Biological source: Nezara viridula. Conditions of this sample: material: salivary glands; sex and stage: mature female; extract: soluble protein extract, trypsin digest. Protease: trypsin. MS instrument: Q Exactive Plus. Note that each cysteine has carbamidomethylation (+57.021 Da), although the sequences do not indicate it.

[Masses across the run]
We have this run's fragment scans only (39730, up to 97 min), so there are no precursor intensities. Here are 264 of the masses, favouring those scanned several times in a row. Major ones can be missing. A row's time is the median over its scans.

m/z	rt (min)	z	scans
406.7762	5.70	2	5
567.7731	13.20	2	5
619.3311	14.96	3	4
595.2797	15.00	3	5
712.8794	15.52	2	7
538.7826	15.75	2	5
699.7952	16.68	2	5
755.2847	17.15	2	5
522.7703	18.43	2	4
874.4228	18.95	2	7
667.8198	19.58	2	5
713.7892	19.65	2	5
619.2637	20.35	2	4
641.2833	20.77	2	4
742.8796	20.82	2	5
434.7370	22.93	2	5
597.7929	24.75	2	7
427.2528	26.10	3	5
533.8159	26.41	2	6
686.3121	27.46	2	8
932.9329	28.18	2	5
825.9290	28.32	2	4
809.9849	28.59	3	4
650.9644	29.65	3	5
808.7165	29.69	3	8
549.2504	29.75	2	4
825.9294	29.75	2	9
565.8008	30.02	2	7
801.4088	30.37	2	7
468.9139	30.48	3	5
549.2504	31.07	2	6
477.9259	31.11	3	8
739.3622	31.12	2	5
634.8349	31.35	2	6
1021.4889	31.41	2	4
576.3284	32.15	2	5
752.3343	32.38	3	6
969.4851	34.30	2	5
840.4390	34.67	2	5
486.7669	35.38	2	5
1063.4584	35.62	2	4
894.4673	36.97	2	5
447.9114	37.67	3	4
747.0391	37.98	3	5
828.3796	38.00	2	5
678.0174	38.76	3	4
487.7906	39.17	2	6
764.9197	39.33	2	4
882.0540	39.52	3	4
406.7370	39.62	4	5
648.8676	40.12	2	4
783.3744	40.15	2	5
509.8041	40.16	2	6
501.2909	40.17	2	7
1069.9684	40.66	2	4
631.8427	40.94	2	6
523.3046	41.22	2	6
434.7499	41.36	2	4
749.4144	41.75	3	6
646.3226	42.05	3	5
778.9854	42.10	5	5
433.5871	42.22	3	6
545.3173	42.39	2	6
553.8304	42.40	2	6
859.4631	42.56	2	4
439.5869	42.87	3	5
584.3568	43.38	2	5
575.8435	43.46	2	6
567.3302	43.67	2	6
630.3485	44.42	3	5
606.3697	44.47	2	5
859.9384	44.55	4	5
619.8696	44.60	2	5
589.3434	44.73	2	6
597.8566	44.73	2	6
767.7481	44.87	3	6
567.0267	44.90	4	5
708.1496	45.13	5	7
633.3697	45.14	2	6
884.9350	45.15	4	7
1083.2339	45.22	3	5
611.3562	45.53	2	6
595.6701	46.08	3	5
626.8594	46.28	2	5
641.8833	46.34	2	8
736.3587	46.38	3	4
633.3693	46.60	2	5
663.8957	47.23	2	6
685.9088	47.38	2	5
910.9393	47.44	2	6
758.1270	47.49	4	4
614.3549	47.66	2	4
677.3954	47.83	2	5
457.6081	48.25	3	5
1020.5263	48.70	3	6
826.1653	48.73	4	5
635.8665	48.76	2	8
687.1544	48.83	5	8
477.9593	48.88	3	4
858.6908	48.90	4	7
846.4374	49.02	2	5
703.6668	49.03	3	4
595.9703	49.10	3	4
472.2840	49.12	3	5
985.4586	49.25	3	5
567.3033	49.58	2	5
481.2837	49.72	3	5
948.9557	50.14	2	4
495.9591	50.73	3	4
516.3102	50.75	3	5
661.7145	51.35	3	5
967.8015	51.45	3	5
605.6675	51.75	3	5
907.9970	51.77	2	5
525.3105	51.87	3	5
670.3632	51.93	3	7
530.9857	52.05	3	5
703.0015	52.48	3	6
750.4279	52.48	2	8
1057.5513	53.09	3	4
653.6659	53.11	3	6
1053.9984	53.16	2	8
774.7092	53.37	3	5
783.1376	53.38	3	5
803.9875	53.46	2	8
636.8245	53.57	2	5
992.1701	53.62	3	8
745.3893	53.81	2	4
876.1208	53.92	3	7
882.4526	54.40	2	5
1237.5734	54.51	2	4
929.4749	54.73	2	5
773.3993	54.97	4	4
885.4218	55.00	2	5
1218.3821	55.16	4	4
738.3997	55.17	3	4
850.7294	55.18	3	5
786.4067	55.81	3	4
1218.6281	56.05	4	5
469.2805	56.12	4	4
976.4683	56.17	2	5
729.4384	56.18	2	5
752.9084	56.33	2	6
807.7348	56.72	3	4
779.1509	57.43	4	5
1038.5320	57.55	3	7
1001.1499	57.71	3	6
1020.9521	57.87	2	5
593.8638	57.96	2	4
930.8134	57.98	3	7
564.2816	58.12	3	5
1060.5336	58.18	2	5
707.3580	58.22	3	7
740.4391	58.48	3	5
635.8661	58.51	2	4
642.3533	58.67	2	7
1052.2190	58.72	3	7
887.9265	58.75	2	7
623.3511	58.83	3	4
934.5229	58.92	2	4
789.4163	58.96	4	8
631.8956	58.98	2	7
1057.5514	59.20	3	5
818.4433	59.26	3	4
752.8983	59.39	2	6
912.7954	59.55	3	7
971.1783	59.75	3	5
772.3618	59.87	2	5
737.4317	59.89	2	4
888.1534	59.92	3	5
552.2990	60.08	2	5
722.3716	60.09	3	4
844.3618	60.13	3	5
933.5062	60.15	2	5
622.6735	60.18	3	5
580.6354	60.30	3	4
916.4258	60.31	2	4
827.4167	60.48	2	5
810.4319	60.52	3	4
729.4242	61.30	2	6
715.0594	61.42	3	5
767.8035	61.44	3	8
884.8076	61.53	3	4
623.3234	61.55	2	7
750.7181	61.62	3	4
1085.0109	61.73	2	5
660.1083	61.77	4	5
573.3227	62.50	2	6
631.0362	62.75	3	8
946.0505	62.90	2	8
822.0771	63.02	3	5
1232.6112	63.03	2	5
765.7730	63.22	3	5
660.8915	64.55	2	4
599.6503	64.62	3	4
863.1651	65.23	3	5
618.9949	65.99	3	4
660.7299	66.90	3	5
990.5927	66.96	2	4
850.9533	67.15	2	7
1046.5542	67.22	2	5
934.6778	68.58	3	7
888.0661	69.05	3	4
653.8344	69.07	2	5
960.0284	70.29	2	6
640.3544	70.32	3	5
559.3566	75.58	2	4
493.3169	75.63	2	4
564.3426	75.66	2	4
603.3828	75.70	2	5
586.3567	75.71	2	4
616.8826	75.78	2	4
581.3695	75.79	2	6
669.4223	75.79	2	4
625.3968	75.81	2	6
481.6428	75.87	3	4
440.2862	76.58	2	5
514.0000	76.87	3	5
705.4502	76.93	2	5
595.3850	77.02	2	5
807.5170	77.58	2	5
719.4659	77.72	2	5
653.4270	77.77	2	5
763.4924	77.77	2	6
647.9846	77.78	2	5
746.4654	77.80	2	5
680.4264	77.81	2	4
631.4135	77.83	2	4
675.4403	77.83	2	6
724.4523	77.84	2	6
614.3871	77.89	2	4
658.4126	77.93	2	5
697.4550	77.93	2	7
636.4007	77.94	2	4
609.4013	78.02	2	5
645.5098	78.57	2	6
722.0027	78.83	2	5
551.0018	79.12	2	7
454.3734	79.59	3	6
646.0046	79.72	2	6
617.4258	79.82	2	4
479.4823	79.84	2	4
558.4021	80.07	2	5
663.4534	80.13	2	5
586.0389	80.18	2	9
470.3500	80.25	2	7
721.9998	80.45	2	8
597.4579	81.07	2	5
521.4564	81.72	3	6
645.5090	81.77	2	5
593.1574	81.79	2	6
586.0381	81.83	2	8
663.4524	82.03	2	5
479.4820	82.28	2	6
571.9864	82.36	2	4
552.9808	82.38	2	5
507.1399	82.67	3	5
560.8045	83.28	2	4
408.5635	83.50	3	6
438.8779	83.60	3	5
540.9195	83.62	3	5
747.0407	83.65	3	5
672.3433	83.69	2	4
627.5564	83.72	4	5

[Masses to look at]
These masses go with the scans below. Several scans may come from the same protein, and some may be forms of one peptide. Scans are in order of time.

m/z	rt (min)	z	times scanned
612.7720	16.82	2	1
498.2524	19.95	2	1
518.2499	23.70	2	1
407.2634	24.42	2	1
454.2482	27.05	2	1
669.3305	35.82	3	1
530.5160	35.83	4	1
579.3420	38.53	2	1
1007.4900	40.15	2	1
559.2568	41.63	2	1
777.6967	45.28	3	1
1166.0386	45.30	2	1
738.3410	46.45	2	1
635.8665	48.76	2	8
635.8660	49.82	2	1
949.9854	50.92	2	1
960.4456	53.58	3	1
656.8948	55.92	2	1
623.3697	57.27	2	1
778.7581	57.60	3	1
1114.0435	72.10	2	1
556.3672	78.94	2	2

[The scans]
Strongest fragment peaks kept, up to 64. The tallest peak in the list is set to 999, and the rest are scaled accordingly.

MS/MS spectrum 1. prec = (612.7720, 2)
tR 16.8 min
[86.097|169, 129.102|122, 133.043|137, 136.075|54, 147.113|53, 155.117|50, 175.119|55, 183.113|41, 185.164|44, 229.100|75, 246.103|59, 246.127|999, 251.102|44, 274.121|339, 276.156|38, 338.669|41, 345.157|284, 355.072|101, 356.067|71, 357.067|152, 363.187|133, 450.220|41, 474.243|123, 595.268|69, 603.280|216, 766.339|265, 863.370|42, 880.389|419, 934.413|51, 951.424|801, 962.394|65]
Explained peaks:
- 175.12: y1 +R
- 474.24: y4 +NAN
- 603.28: y5 +E
- 766.34: y6 +Y
- 880.39: y7 +N
- 951.42: y8 +A
- 274.12: b2 +CL
- 345.16: b3 +A
- 863.37: y7-NH3
- 133.04: a1
- 246.13: a2
- 86.10: imm. L/I
- 136.08: imm. Y
Match: CLANYENANR (confidence 0.99)

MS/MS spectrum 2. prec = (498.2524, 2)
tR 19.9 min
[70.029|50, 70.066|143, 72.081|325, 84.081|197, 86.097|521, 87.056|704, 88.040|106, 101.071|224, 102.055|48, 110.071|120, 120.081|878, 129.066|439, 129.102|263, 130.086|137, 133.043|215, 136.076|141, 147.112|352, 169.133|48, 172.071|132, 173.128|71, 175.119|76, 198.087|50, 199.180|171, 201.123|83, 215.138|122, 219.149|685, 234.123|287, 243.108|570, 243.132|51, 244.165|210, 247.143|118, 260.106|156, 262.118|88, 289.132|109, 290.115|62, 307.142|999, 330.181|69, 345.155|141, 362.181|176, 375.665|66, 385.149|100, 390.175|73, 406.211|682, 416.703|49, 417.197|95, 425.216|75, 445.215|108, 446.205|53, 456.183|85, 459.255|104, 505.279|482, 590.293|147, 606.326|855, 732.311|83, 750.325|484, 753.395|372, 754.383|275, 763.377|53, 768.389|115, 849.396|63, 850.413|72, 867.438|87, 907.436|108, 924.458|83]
Explained peaks:
- 147.11: y1 +K
- 307.14: y2 +C
- 406.21: y3 +V
- 505.28: y4 +V
- 606.33: y5 +T
- 753.40: y6 +F
- 867.44: y7 +N
- 924.46: y8 +G
- 129.07: b2 +AG
- 243.11: b3 +N
- 390.18: b4 +F
- 590.29: b6 +TV
- 849.40: b8 +VC
- 129.10: y1-H2O
- 130.09: y1-NH3
- 289.13: y2-H2O
- 290.12: y2-NH3
- 850.41: y7-NH3
- 425.22: y7-H2O²⁺
- 907.44: y8-NH3
- 101.07: a2
- 362.18: a4
- 172.07: GN internal
- 173.13: TV-CO internal
- 201.12: TV internal
- 234.12: NF-CO internal
- 260.11: VC internal
- 262.12: NF internal
- 72.08: imm. V
- 84.08: imm. K-NH3
- 87.06: imm. N
- 120.08: imm. F
- 133.04: imm. C(cam)
Match: AGNFTVVCK (confidence 0.99)

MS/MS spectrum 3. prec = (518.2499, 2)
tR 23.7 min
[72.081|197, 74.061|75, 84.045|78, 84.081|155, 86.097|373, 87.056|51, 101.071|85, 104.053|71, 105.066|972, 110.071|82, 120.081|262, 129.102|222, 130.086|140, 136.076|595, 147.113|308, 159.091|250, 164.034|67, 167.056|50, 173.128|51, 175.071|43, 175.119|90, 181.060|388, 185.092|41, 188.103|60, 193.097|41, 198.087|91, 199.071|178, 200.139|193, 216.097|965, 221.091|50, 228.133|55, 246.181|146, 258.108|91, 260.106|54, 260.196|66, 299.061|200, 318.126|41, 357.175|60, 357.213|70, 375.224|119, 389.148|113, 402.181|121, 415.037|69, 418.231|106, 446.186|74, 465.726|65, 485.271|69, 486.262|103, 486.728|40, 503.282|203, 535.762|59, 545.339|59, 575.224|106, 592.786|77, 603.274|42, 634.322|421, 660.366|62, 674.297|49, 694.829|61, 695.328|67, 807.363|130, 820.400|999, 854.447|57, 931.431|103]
Explained peaks:
- 147.11: y1 +K
- 246.18: y2 +V
- 375.22: y3 +E
- 503.28: y4 +Q
- 634.32: y5 +M
- 820.40: y6 +W
- 216.10: b2 +SQ
- 402.18: b3 +W
- 129.10: y1-H2O
- 130.09: y1-NH3
- 357.21: y3-H2O
- 485.27: y4-H2O
- 931.43: y7-NH3
- 465.73: y7-H2O²⁺
- 198.09: b2-H2O
- 199.07: b2-NH3
- 188.10: a2
- 258.11: QE internal
- 260.11: MQ internal
- 318.13: WM internal
- 357.18: QEV internal
- 389.15: MQE internal
- 446.19: QWM internal
- 575.22: WMQE internal
- 72.08: imm. V
- 84.05: imm. E-H2O
- 84.08: imm. K-NH3
- 101.07: imm. Q
- 104.05: imm. M
- 159.09: imm. W
Match: SQWMQEVK (confidence 0.99)

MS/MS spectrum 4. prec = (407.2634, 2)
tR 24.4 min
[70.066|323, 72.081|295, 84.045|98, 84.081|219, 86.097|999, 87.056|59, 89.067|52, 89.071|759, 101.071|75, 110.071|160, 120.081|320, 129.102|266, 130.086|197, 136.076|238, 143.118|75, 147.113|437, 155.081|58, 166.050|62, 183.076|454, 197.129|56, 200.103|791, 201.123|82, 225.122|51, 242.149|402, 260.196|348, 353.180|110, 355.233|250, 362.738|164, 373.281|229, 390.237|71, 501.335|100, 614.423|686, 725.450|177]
Explained peaks:
- 147.11: y1 +K
- 260.20: y2 +L
- 373.28: y3 +I
- 501.34: y4 +Q
- 614.42: y5 +I
- 200.10: b2 +AQ
- 129.10: y1-H2O
- 130.09: y1-NH3
- 725.45: y6-NH3
- 183.08: b2-NH3
- 242.15: QI internal
- 355.23: IQI internal
- 84.05: imm. Q-NH3
- 84.08: imm. K-NH3
- 86.10: imm. L/I
- 101.07: imm. Q
Match: AQIQILK (confidence 0.95)

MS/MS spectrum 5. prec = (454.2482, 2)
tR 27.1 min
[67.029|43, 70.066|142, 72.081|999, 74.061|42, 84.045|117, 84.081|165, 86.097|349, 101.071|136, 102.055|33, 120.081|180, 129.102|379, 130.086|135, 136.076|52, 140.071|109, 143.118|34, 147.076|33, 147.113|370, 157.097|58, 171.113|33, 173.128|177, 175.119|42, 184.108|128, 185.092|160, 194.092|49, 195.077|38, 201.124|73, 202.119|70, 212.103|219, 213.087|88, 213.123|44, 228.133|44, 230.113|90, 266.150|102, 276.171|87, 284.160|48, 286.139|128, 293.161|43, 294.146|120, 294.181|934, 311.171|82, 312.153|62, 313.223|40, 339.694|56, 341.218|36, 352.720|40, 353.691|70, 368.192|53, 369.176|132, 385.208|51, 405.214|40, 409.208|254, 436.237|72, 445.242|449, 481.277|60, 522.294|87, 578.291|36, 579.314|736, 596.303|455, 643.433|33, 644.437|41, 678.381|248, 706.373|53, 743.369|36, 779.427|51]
Explained peaks:
- 147.11: y1 +K
- 294.18: y2 +F
- 409.21: y3 +D
- 522.29: y4 +L
- 579.31: y5 +G
- 678.38: y6 +V
- 339.69: y6²⁺
- 779.43: y7 +T
- 230.11: b2 +QT
- 129.10: y1-H2O
- 130.09: y1-NH3
- 276.17: y2-H2O
- 212.10: b2-H2O
- 213.09: b2-NH3
- 311.17: b3-H2O
- 312.15: b3-NH3
- 368.19: b4-H2O
- 369.18: b4-NH3
- 481.28: b5-H2O
- 596.30: b6-H2O
- 743.37: b7-H2O
- 101.07: a1
- 202.12: a2
- 445.24: prec-H2O²⁺
- 143.12: GL-CO internal
- 157.10: VG internal
- 171.11: GL internal
- 173.13: TV-CO internal
- 201.12: TV internal
- 286.14: GLD internal
- 385.21: VGLD internal
- 72.08: imm. V
- 74.06: imm. T
- 84.05: imm. Q-NH3
- 84.08: imm. K-NH3
- 86.10: imm. L/I
- 120.08: imm. F
Match: QTVGLDFK (confidence 0.99)

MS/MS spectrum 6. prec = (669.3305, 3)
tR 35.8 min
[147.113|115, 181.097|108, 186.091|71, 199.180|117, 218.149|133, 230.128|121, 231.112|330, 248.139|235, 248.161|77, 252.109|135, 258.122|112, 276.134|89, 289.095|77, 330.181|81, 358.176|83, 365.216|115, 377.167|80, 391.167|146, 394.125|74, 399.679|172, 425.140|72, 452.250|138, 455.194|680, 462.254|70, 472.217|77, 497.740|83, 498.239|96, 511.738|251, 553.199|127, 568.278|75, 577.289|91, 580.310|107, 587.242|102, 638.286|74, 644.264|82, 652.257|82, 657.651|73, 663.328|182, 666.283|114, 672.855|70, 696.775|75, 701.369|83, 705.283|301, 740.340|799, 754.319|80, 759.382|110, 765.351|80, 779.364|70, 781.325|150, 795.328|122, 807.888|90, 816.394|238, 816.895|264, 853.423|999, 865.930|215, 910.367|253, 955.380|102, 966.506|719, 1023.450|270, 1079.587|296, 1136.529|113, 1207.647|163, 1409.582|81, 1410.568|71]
Explained peaks:
- 147.11: y1 +K
- 218.15: y2 +A
- 365.22: y3 +F
- 452.25: y4 +S
- 580.31: y5 +Q
- 740.34: y6 +C
- 853.42: y7 +L
- 966.51: y8 +I
- 1079.59: y9 +I
- 1207.65: y10 +Q
- 672.86: y11²⁺ +H
- 701.37: y12²⁺ +G
- 816.39: y14²⁺ +DD
- 865.93: y15²⁺ +V
- 276.13: b2 +QF
- 577.29: b10²⁺
- 807.89: y14-NH3²⁺
- 258.12: b2-H2O
- 358.18: b3-NH3
- 472.22: b4-H2O
- 587.24: b5-H2O
- 644.26: b6-H2O
- 781.33: b7-H2O
- 391.17: b7-H2O²⁺
- 910.37: b8-NH3
- 455.19: b8-H2O²⁺
- 1023.45: b9-NH3
- 511.74: b9-H2O²⁺
- 1136.53: b10-NH3
- 568.28: b10-H2O²⁺
- 248.14: a2
- 663.33: prec-H2O³⁺
- 289.10: CQ internal
- 425.14: DDGH internal
- 816.90: y14²⁺+i
Match: QFVDDGHQIILCQSFAK (confidence 0.99)

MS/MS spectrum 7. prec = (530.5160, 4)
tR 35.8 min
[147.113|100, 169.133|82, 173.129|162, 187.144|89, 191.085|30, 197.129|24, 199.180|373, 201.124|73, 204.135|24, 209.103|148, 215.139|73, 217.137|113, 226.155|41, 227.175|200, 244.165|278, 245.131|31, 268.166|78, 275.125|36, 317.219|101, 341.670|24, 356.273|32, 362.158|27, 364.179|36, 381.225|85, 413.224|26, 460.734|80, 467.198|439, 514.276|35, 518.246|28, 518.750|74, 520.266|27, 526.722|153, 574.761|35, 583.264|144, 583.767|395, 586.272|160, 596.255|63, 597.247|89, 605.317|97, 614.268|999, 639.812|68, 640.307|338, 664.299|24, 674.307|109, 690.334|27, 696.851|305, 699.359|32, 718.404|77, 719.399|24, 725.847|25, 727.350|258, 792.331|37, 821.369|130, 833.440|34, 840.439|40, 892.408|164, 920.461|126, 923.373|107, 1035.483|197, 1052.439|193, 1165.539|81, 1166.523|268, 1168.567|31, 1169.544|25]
Explained peaks:
- 147.11: y1 +K
- 244.17: y2 +P
- 381.23: y3 +H
- 605.32: y5 +SH
- 718.40: y6 +L
- 920.46: y8 +SD
- 460.73: y8²⁺
- 1035.48: y9 +D
- 518.25: y9²⁺
- 1166.52: y10 +M
- 583.77: y10²⁺
- 640.31: y11²⁺ +I
- 696.85: y12²⁺ +I
- 209.10: b2 +HA
- 467.20: b5 +SGN
- 614.27: b6 +F
- 727.35: b7 +I
- 364.18: b7²⁺
- 840.44: b8 +I
- 226.16: y2-H2O
- 574.76: y10-H2O²⁺
- 596.26: b6-H2O
- 597.25: b6-NH3
- 586.27: a6
- 699.36: a7
- 173.13: LS-CO internal
- 199.18: II-CO internal
- 201.12: LS internal
- 217.14: IM-CO internal
- 227.18: II internal
- 245.13: IM internal
- 275.13: HH internal
- 362.16: SHH internal
Match: HASGNFIIIMDSDLSHHPK (confidence 0.99)

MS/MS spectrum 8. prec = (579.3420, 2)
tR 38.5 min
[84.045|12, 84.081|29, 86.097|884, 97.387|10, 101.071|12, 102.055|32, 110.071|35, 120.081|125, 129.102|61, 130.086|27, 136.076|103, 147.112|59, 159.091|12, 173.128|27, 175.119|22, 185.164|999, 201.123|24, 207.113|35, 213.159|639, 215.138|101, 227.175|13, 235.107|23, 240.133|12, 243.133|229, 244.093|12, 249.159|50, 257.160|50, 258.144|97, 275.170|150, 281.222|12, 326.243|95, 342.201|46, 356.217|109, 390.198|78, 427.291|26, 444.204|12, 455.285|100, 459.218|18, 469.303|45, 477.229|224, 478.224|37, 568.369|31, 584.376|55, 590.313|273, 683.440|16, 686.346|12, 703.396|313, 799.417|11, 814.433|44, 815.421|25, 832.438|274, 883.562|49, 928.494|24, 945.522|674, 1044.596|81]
Explained peaks:
- 147.11: y1 +K
- 275.17: y2 +Q
- 390.20: y3 +D
- 477.23: y4 +S
- 590.31: y5 +L
- 703.40: y6 +I
- 832.44: y7 +E
- 945.52: y8 +L
- 1044.60: y9 +V
- 213.16: b2 +IV
- 326.24: b3 +L
- 455.29: b4 +E
- 568.37: b5 +I
- 129.10: y1-H2O
- 130.09: y1-NH3
- 257.16: y2-H2O
- 258.14: y2-NH3
- 459.22: y4-H2O
- 814.43: y7-H2O
- 928.49: y8-NH3
- 185.16: a2
- 427.29: a4
- 173.13: LS-CO internal
- 201.12: LS internal
- 215.14: LE-CO internal
- 227.18: IL internal
- 243.13: LE internal
- 244.09: DQ internal
- 342.20: VLE internal
- 356.22: LEI internal
- 444.20: LSDQ internal
- 469.30: LEIL internal
- 84.05: imm. E-H2O
- 84.08: imm. K-NH3
- 86.10: imm. L/I
- 101.07: imm. Q
- 102.06: imm. E
Match: IVLEILSDQK (confidence 0.99)

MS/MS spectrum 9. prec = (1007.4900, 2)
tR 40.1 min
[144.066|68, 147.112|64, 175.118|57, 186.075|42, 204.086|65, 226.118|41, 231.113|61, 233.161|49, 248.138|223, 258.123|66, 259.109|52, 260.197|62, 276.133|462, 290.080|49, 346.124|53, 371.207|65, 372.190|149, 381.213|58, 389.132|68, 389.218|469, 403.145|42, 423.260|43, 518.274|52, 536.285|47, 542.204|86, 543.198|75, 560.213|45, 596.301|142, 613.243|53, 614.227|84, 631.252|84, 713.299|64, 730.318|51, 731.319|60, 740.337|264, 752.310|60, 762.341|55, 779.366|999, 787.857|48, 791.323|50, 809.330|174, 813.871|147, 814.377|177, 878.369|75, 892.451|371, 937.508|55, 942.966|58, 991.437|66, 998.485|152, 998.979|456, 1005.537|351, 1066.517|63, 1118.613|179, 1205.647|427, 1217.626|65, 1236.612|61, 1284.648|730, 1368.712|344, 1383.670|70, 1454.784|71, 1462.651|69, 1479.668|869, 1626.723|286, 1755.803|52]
Explained peaks:
- 175.12: y1 +R
- 779.37: y6
- 892.45: y7 +L
- 1005.54: y8 +L
- 1118.61: y9 +I
- 1205.65: y10 +S
- 1368.71: y11 +Y
- 942.97: y16²⁺
- 346.12: b3 +(+42.01)-SSE
- 403.15: b4 +G
- 809.33: b7 +DKY
- 762.34: y6-NH3
- 791.32: b7-H2O
- 991.44: b9-H2O
- 998.49: prec-H2O²⁺
- 998.98: prec-NH3²⁺
- 389.13: SEGD internal
Match: (+42.01)-SSEGDKYSILLPTYNER (confidence 0.99)

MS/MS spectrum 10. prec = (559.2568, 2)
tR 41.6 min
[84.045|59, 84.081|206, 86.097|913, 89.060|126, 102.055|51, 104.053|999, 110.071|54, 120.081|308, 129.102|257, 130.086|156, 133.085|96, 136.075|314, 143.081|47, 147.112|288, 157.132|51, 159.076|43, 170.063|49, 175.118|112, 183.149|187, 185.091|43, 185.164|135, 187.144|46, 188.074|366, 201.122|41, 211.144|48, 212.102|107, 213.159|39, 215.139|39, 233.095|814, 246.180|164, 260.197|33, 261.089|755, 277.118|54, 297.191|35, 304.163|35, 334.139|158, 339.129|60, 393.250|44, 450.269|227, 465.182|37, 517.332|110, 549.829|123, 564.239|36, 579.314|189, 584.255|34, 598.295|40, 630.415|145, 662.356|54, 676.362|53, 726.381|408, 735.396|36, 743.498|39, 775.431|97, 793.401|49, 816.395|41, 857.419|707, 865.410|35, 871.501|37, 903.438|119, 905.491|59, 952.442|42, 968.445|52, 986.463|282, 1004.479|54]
Explained peaks:
- 147.11: y1 +K
- 246.18: y2 +V
- 393.25: y3 +F
- 450.27: y4 +G
- 579.31: y5 +E
- 726.38: y6 +F
- 857.42: y7 +M
- 986.46: y8 +E
- 261.09: b2 +ME
- 129.10: y1-H2O
- 130.09: y1-NH3
- 968.45: y8-H2O
- 233.10: a2
- 277.12: FE internal
- 304.16: GFV internal
- 334.14: FEG internal
- 465.18: MFEG internal
- 84.05: imm. E-H2O
- 84.08: imm. K-NH3
- 102.06: imm. E
- 104.05: imm. M
- 120.08: imm. F
Match: MEMFEGFVK (confidence 0.99)

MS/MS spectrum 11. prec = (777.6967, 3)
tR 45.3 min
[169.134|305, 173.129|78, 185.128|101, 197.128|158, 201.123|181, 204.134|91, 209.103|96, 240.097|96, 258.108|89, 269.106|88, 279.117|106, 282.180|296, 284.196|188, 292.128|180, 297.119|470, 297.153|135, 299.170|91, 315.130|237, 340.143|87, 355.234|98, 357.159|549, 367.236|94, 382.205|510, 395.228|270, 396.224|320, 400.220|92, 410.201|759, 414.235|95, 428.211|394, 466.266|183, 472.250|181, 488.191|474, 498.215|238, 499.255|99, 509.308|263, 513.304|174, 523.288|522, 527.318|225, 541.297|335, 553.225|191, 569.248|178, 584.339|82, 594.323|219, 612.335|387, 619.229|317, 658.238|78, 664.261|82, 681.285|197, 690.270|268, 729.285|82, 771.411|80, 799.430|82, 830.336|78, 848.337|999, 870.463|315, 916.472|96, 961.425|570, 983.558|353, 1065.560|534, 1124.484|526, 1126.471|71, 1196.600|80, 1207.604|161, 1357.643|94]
Explained peaks:
- 488.19: y4
- 619.23: y5 +M
- 690.27: y6 +A
- 848.34: y8 +AS
- 961.43: y9 +L
- 1124.48: y10 +Y
- 201.12: b2 +IS
- 527.32: b6
- 916.47: b10
- 1207.60: b12 +YQ
- 282.18: b3-H2O
- 509.31: b6-H2O
- 173.13: a2
- 340.14: AMH internal
Match: ISVAGVSSTNYQYLASAMHACT (confidence 0.90)

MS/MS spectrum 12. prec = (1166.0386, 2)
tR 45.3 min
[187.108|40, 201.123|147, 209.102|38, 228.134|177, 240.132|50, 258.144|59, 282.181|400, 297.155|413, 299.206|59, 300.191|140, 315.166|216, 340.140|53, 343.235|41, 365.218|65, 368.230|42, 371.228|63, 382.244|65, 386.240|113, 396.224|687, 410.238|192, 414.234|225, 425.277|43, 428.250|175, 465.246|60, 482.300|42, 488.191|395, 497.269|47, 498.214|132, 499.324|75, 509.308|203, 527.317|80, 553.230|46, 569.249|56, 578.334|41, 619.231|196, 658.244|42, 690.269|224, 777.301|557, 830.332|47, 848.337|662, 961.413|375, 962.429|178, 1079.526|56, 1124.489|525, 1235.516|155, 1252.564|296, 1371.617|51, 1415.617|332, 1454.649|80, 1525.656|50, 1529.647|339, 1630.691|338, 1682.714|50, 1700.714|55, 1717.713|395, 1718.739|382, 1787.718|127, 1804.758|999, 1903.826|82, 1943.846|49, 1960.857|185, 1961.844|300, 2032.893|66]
The same neutral mass as scan 11, in a different charge state and at about the same time. Recurring here: scan 11's b2, b6, y4, y5, y6, y8, y9 and y10.
Explained peaks:
- 488.19: y4
- 619.23: y5 +M
- 690.27: y6 +A
- 777.30: y7 +S
- 848.34: y8 +A
- 961.41: y9 +L
- 1124.49: y10 +Y
- 1415.62: y12 +YQ
- 1529.65: y13 +N
- 1630.69: y14 +T
- 1717.71: y15 +S
- 1804.76: y16 +S
- 1903.83: y17 +V
- 1960.86: y18 +G
- 201.12: b2 +IS
- 300.19: b3 +V
- 371.23: b4 +A
- 428.25: b5 +G
- 527.32: b6 +V
- 1079.53: b11
- 830.33: y8-H2O
- 1235.52: y11-NH3
- 1700.71: y15-NH3
- 1787.72: y16-NH3
- 282.18: b3-H2O
- 410.24: b5-H2O
- 509.31: b6-H2O
- 343.24: a4
- 499.32: a6
- 187.11: SV internal
- 209.10: HA internal
- 228.13: VAG internal
- 240.13: SVA-H2O internal
- 258.14: SVA internal
- 315.17: SVAG internal
- 1961.84: y18+i
Match: ISVAGVSSTNYQYLASAMHACT (confidence 0.99)

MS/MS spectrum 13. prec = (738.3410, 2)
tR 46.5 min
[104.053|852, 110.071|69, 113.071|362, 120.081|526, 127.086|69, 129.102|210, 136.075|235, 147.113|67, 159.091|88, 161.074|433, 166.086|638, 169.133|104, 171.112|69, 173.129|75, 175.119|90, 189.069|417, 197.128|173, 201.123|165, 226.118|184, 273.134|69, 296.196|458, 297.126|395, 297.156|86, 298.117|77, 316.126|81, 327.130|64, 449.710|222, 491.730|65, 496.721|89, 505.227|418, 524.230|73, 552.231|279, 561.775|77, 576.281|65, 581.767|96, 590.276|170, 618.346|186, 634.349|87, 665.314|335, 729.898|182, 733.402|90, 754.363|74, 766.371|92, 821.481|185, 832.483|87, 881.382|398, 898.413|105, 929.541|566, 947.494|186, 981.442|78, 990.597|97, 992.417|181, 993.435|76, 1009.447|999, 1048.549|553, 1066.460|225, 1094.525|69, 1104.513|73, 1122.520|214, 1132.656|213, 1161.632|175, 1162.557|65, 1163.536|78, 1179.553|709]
Explained peaks:
- 166.09: y1 +F
- 297.13: y2 +M
- 552.23: b4
- 665.31: b5 +I
- 766.37: b6 +T
- 881.38: b7 +D
- 1009.45: b8 +Q
- 505.23: b8²⁺
- 1122.52: b9 +I
- 561.78: b9²⁺
- 1179.55: b10 +G
- 590.28: b10²⁺
- 992.42: b8-NH3
- 1104.51: b9-H2O
- 581.77: b10-NH3²⁺
- 273.13: a2
- 161.07: GM-CO internal
- 171.11: IG internal
- 189.07: GM internal
- 104.05: imm. M
- 110.07: imm. H
- 120.08: imm. F
- 159.09: imm. W
Match: NWNHITDQIGMF (confidence 0.99)

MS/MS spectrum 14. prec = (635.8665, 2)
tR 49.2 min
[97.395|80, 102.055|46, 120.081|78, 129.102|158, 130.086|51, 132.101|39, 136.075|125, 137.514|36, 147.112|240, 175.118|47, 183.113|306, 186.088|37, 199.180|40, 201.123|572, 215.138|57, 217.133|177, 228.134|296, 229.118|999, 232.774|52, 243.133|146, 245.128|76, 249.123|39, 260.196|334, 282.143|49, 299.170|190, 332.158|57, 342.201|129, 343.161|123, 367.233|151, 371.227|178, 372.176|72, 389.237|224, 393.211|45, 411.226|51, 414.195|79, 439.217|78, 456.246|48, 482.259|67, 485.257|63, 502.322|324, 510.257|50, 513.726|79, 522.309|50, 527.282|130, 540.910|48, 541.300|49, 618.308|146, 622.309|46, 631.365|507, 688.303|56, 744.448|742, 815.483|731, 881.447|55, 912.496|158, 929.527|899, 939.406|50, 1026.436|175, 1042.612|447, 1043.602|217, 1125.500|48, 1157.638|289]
Explained peaks:
- 147.11: y1 +K
- 260.20: y2 +I
- 389.24: y3 +E
- 502.32: y4 +L
- 631.37: y5 +E
- 815.48: y7 +LA
- 1043.60: y9 +ID
- 522.31: y9²⁺
- 228.13: b2 +NL
- 456.25: b4 +ID
- 129.10: y1-H2O
- 130.09: y1-NH3
- 371.23: y3-H2O
- 912.50: y8-H2O
- 439.22: b4-NH3
- 342.20: LID internal
- 372.18: ELE internal
- 485.26: ELEI internal
- 102.06: imm. E
Match: NLIDLAELEIK (confidence 0.50); or NLIDALELEIK (confidence 0.45)
These differ by one swap of neighbours.

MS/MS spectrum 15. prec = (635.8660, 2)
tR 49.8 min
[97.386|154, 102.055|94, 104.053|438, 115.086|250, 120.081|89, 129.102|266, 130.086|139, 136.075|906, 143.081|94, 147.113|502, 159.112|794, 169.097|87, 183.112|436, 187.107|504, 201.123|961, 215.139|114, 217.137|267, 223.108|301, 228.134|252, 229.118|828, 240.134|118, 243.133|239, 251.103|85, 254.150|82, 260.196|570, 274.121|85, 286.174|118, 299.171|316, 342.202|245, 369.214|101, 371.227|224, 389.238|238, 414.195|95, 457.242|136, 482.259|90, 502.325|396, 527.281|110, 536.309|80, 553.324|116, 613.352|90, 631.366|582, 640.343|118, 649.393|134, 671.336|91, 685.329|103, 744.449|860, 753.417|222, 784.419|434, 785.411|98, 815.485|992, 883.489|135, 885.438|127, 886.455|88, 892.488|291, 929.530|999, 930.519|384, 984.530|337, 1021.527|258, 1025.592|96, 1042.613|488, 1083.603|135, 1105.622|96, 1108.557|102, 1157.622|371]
Explained peaks:
- 147.11: y1 +K
- 260.20: y2 +I
- 389.24: y3 +E
- 502.33: y4 +L
- 631.37: y5 +E
- 815.49: y7 +LA
- 930.52: y8 +D
- 228.13: b2 +NL
- 129.10: y1-H2O
- 130.09: y1-NH3
- 371.23: y3-H2O
- 613.35: y5-H2O
- 457.24: y8-NH3²⁺
- 1025.59: y9-H2O
- 342.20: LID internal
- 102.06: imm. E
Match: NLIDLAELEIK (confidence 0.85); or NLIDALELEIK (confidence 0.15)
These differ by one swap of neighbours.

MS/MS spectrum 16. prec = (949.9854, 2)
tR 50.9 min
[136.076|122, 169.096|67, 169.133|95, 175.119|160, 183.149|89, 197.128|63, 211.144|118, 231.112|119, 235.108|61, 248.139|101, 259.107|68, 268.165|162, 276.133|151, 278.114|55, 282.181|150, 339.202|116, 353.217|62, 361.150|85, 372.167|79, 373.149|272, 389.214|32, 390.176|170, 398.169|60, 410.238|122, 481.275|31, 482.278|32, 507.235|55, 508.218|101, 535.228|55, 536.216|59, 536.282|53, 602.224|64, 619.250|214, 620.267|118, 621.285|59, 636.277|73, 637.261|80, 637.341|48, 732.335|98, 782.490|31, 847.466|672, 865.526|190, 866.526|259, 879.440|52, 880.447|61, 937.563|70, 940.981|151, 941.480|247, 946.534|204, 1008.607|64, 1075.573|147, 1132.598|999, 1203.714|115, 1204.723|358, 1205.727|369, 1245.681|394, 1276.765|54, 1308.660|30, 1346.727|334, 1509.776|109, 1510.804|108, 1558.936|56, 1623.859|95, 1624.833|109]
Explained peaks:
- 175.12: y1 +R
- 389.21: y3 +VD
- 536.28: y4 +F
- 847.47: y7 +PIT
- 946.53: y8 +V
- 1075.57: y9 +E
- 1132.60: y10 +G
- 1245.68: y11 +I
- 1346.73: y12 +T
- 1509.78: y13 +Y
- 276.13: b2 +QF
- 390.18: b3 +N
- 259.11: b2-NH3
- 372.17: b3-H2O
- 373.15: b3-NH3
- 535.23: b4-H2O
- 536.22: b4-NH3
- 636.28: b5-H2O
- 637.26: b5-NH3
- 248.14: a2
- 940.98: prec-H2O²⁺
- 941.48: prec-NH3²⁺
- 169.13: VP-CO internal
- 183.15: PI-CO internal
- 197.13: VP internal
- 211.14: PI internal
- 278.11: NY internal
- 136.08: imm. Y
Match: QFNYTIGEVPITFVDR (confidence 0.99)

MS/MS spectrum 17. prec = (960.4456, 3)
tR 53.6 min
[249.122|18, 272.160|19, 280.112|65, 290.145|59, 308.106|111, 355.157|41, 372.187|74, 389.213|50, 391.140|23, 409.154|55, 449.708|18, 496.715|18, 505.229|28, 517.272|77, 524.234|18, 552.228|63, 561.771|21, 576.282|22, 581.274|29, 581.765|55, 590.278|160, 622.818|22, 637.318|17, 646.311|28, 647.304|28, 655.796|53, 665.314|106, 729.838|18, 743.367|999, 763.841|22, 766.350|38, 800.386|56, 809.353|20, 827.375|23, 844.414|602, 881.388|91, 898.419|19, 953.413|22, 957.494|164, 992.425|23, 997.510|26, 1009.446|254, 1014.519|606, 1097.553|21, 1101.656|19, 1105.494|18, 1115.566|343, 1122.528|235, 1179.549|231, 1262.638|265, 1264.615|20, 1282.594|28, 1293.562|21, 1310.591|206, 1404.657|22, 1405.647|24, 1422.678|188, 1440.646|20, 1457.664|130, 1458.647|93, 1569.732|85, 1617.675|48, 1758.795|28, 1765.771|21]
Against scan 13, this peptide measures about 1403.65 Da heavier. Recurring here: scan 13's b5, b7, b8, b8²⁺, b9, b9²⁺, b10 and b10²⁺. Moved by the same mass: that scan's y1 to 1569.73 (y13 here).
Explained peaks:
- 290.15: y2 +DR
- 389.21: y3 +V
- 517.27: y4 +Q
- 646.31: y5 +E
- 743.37: y6 +P
- 372.19: y6²⁺
- 844.41: y7 +T
- 957.49: y8 +L
- 1014.52: y9 +G
- 1115.57: y10 +T
- 1262.64: y11 +F
- 1422.68: y12 +C
- 1569.73: y13 +F
- 552.23: b4
- 665.31: b5 +I
- 881.39: b7 +TD
- 1009.45: b8 +Q
- 505.23: b8²⁺
- 1122.53: b9 +I
- 561.77: b9²⁺
- 1179.55: b10 +G
- 590.28: b10²⁺
- 1310.59: b11 +M
- 655.80: b11²⁺
- 1457.66: b12 +F
- 1617.68: b13 +C
- 809.35: b13²⁺
- 1097.55: y10-H2O
- 622.82: y11-H2O²⁺
- 1404.66: y12-H2O
- 1405.65: y12-NH3
- 647.30: b5-H2O
- 992.43: b8-NH3
- 496.72: b8-NH3²⁺
- 1105.49: b9-NH3
- 581.27: b10-H2O²⁺
- 581.77: b10-NH3²⁺
- 1293.56: b11-NH3
- 1440.65: b12-NH3
- 953.41: b16-NH3²⁺
- 524.23: a4
- 637.32: a5
- 1282.59: a11
- 249.12: FT internal
- 272.16: TGL internal
- 280.11: FC-CO internal
- 308.11: FC internal
- 355.16: PEQ internal
- 391.14: CFT-H2O internal
- 409.15: CFT internal
Match: NWNHITDQIGMFCFTGLTPEQVDR (confidence 0.99)

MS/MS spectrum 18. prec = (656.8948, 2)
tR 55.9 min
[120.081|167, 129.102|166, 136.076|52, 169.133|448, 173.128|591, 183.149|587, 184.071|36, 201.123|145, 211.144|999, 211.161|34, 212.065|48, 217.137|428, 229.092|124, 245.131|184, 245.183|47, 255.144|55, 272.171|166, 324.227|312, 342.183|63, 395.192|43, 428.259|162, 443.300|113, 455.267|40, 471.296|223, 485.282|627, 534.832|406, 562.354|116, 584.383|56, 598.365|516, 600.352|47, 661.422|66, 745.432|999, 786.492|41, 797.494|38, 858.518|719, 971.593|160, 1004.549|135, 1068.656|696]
Explained peaks:
- 272.17: y2 +PR
- 428.26: y4 +GV
- 485.28: y5 +G
- 598.37: y6 +I
- 745.43: y7 +F
- 858.52: y8 +I
- 971.59: y9 +L
- 1068.66: y10 +P
- 534.83: y10²⁺
- 600.35: y11²⁺ +M
- 245.13: b2 +LM
- 342.18: b3 +P
- 455.27: b4 +L
- 255.14: y2-NH3
- 217.14: a2
- 183.15: PL-CO internal
- 211.14: PL internal
- 324.23: PLI internal
- 471.30: PLIF internal
- 584.38: PLIFI internal
- 120.08: imm. F
Match: LMPLIFIGGVPR (confidence 0.99)

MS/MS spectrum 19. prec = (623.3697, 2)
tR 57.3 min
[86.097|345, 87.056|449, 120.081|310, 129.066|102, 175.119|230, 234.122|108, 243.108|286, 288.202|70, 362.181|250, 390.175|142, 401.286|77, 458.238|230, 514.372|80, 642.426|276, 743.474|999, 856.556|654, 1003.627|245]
Explained peaks:
- 175.12: y1 +R
- 288.20: y2 +L
- 401.29: y3 +L
- 514.37: y4 +L
- 642.43: y5 +Q
- 743.47: y6 +T
- 856.56: y7 +L
- 1003.63: y8 +F
- 129.07: b2 +GA
- 243.11: b3 +N
- 390.18: b4 +F
- 362.18: a4
- 86.10: imm. L/I
- 87.06: imm. N
- 120.08: imm. F
Match: GANFLTQLLLR (confidence 0.99)

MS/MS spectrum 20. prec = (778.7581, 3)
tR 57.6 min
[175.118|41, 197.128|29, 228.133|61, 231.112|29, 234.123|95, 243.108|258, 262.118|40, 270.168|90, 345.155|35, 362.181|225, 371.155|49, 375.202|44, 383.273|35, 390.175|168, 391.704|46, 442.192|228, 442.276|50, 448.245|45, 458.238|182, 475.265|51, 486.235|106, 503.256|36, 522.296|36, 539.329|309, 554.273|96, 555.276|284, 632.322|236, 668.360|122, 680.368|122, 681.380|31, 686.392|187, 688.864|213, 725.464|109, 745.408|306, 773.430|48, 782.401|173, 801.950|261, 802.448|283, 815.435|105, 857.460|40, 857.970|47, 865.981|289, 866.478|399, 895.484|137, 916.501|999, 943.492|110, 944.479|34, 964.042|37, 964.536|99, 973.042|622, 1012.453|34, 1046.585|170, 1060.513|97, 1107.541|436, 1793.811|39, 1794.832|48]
Against scan 19, this peptide measures about 1088.53 Da heavier. Shared peaks include scan 19's b3, b4 and y1.
Explained peaks:
- 175.12: y1 +R
- 680.37: y6
- 1107.54: y11
- 554.27: y11²⁺
- 632.32: y12²⁺ +R
- 688.86: y13²⁺ +L
- 745.41: y14²⁺ +L
- 801.95: y15²⁺ +L
- 865.98: y16²⁺ +Q
- 916.50: y17²⁺ +T
- 973.04: y18²⁺ +L
- 1046.59: y19²⁺ +F
- 243.11: b3 +GAN
- 390.18: b4 +F
- 503.26: b5 +L
- 857.46: y16-NH3²⁺
- 964.04: y18-H2O²⁺
- 964.54: y18-NH3²⁺
- 486.24: b5-NH3
- 362.18: a4
- 475.27: a5
- 234.12: NF-CO internal
- 262.12: NF internal
- 375.20: NFL internal
- 383.27: LLR internal
- 802.45: y15²⁺+i
- 857.97: y16-NH3²⁺+i
- 866.48: y16²⁺+i
Match: GANFLTQLLLRPGASDLTGSFR (confidence 0.99)

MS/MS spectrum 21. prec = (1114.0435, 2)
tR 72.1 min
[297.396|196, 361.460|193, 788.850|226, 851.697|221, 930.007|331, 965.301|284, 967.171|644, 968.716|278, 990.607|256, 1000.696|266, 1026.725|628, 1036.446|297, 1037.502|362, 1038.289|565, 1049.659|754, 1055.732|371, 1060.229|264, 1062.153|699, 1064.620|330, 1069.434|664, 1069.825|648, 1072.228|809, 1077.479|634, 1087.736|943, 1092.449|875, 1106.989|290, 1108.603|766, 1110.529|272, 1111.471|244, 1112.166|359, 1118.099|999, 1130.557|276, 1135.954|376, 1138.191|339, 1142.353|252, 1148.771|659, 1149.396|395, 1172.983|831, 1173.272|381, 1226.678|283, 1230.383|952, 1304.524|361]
Explained peaks: no ion series assigned
Match: none found

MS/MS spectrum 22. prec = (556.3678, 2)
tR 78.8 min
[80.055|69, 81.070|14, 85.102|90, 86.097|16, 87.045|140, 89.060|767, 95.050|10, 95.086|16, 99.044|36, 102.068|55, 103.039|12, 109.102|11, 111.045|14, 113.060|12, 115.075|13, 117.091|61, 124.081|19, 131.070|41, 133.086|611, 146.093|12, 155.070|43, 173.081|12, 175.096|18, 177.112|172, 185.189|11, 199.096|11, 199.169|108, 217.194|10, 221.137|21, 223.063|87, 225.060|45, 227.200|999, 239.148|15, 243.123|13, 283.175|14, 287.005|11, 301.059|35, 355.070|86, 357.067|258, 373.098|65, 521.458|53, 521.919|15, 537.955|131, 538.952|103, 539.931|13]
Explained peaks: no ion series assigned
Match: unassigned

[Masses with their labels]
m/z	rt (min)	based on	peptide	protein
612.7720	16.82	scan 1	CLANYENANR	Sorting nexin (A0A9P0MD89)
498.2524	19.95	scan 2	AGNFTVVCK	Aspartate aminotransferase (A0A9P0E144)
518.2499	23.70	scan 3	SQWMQEVK	Aspartate aminotransferase (A0A9P0E144)
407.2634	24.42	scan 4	AQIQILK	Sorting nexin (A0A9P0MD89)
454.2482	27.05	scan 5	QTVGLDFK	Aspartate aminotransferase (A0A9P0E144)
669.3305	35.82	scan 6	QFVDDGHQIILCQSFAK	Aspartate aminotransferase (A0A9P0E144)
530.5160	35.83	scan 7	HASGNFIIIMDSDLSHHPK	Dolichol-phosphate mannosyltransferase subunit 1 (A0A9P0HQN5)
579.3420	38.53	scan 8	IVLEILSDQK	Aspartate aminotransferase (A0A9P0E144)
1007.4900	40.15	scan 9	(+42.01)-SSEGDKYSILLPTYNER	Dolichol-phosphate mannosyltransferase subunit 1 (A0A9P0HQN5)
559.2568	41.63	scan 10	MEMFEGFVK	Sorting nexin (A0A9P0MD89)
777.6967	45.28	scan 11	ISVAGVSSTNYQYLASAMHACT	Aspartate aminotransferase (A0A9P0E144)
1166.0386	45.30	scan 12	ISVAGVSSTNYQYLASAMHACT	Aspartate aminotransferase (A0A9P0E144)
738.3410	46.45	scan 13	NWNHITDQIGMF	Aspartate aminotransferase (A0A9P0E144)
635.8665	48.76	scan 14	NLIDLAELEIK (uncertain)	Sorting nexin (A0A9P0MD89), if the peptide is right
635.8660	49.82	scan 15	NLIDLAELEIK	Sorting nexin (A0A9P0MD89)
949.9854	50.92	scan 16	QFNYTIGEVPITFVDR	Dolichol-phosphate mannosyltransferase subunit 1 (A0A9P0HQN5)
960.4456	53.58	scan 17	NWNHITDQIGMFCFTGLTPEQVDR	Aspartate aminotransferase (A0A9P0E144)
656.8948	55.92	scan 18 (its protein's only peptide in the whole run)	LMPLIFIGGVPR	Protein-tyrosine sulfotransferase (A0A9P0HJW0) (rests on one peptide)
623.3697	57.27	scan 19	GANFLTQLLLR	Dolichol-phosphate mannosyltransferase subunit 1 (A0A9P0HQN5)
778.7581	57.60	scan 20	GANFLTQLLLRPGASDLTGSFR	Dolichol-phosphate mannosyltransferase subunit 1 (A0A9P0HQN5)
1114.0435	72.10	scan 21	unlabelled	-
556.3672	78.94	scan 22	unlabelled	-

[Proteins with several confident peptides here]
- Scans 1, 4, 10 and 15: 4 peptides of Sorting nexin (NEZAVI_LOCUS6031, A0A9P0MD89). These scans cover residues 176-184, 312-321, 372-382 and 386-392 of its 402 residues. Scan 14 may belong here too.
- Scans 2, 3, 5, 6, 8, 11, 12, 13 and 17: 8 peptides of Aspartate aminotransferase (NEZAVI_LOCUS2797, A0A9P0E144). These scans cover residues 181-188, 259-275, 284-292, 322-331, 334-341, 366-389 and 404-425 of its 426 residues.
- Scans 7, 9, 16, 19 and 20: 5 peptides of Dolichol-phosphate mannosyltransferase subunit 1 (NEZAVI_LOCUS14087, A0A9P0HQN5). These scans cover residues 2-18, 89-107, 148-169 and 200-215 of its 241 residues.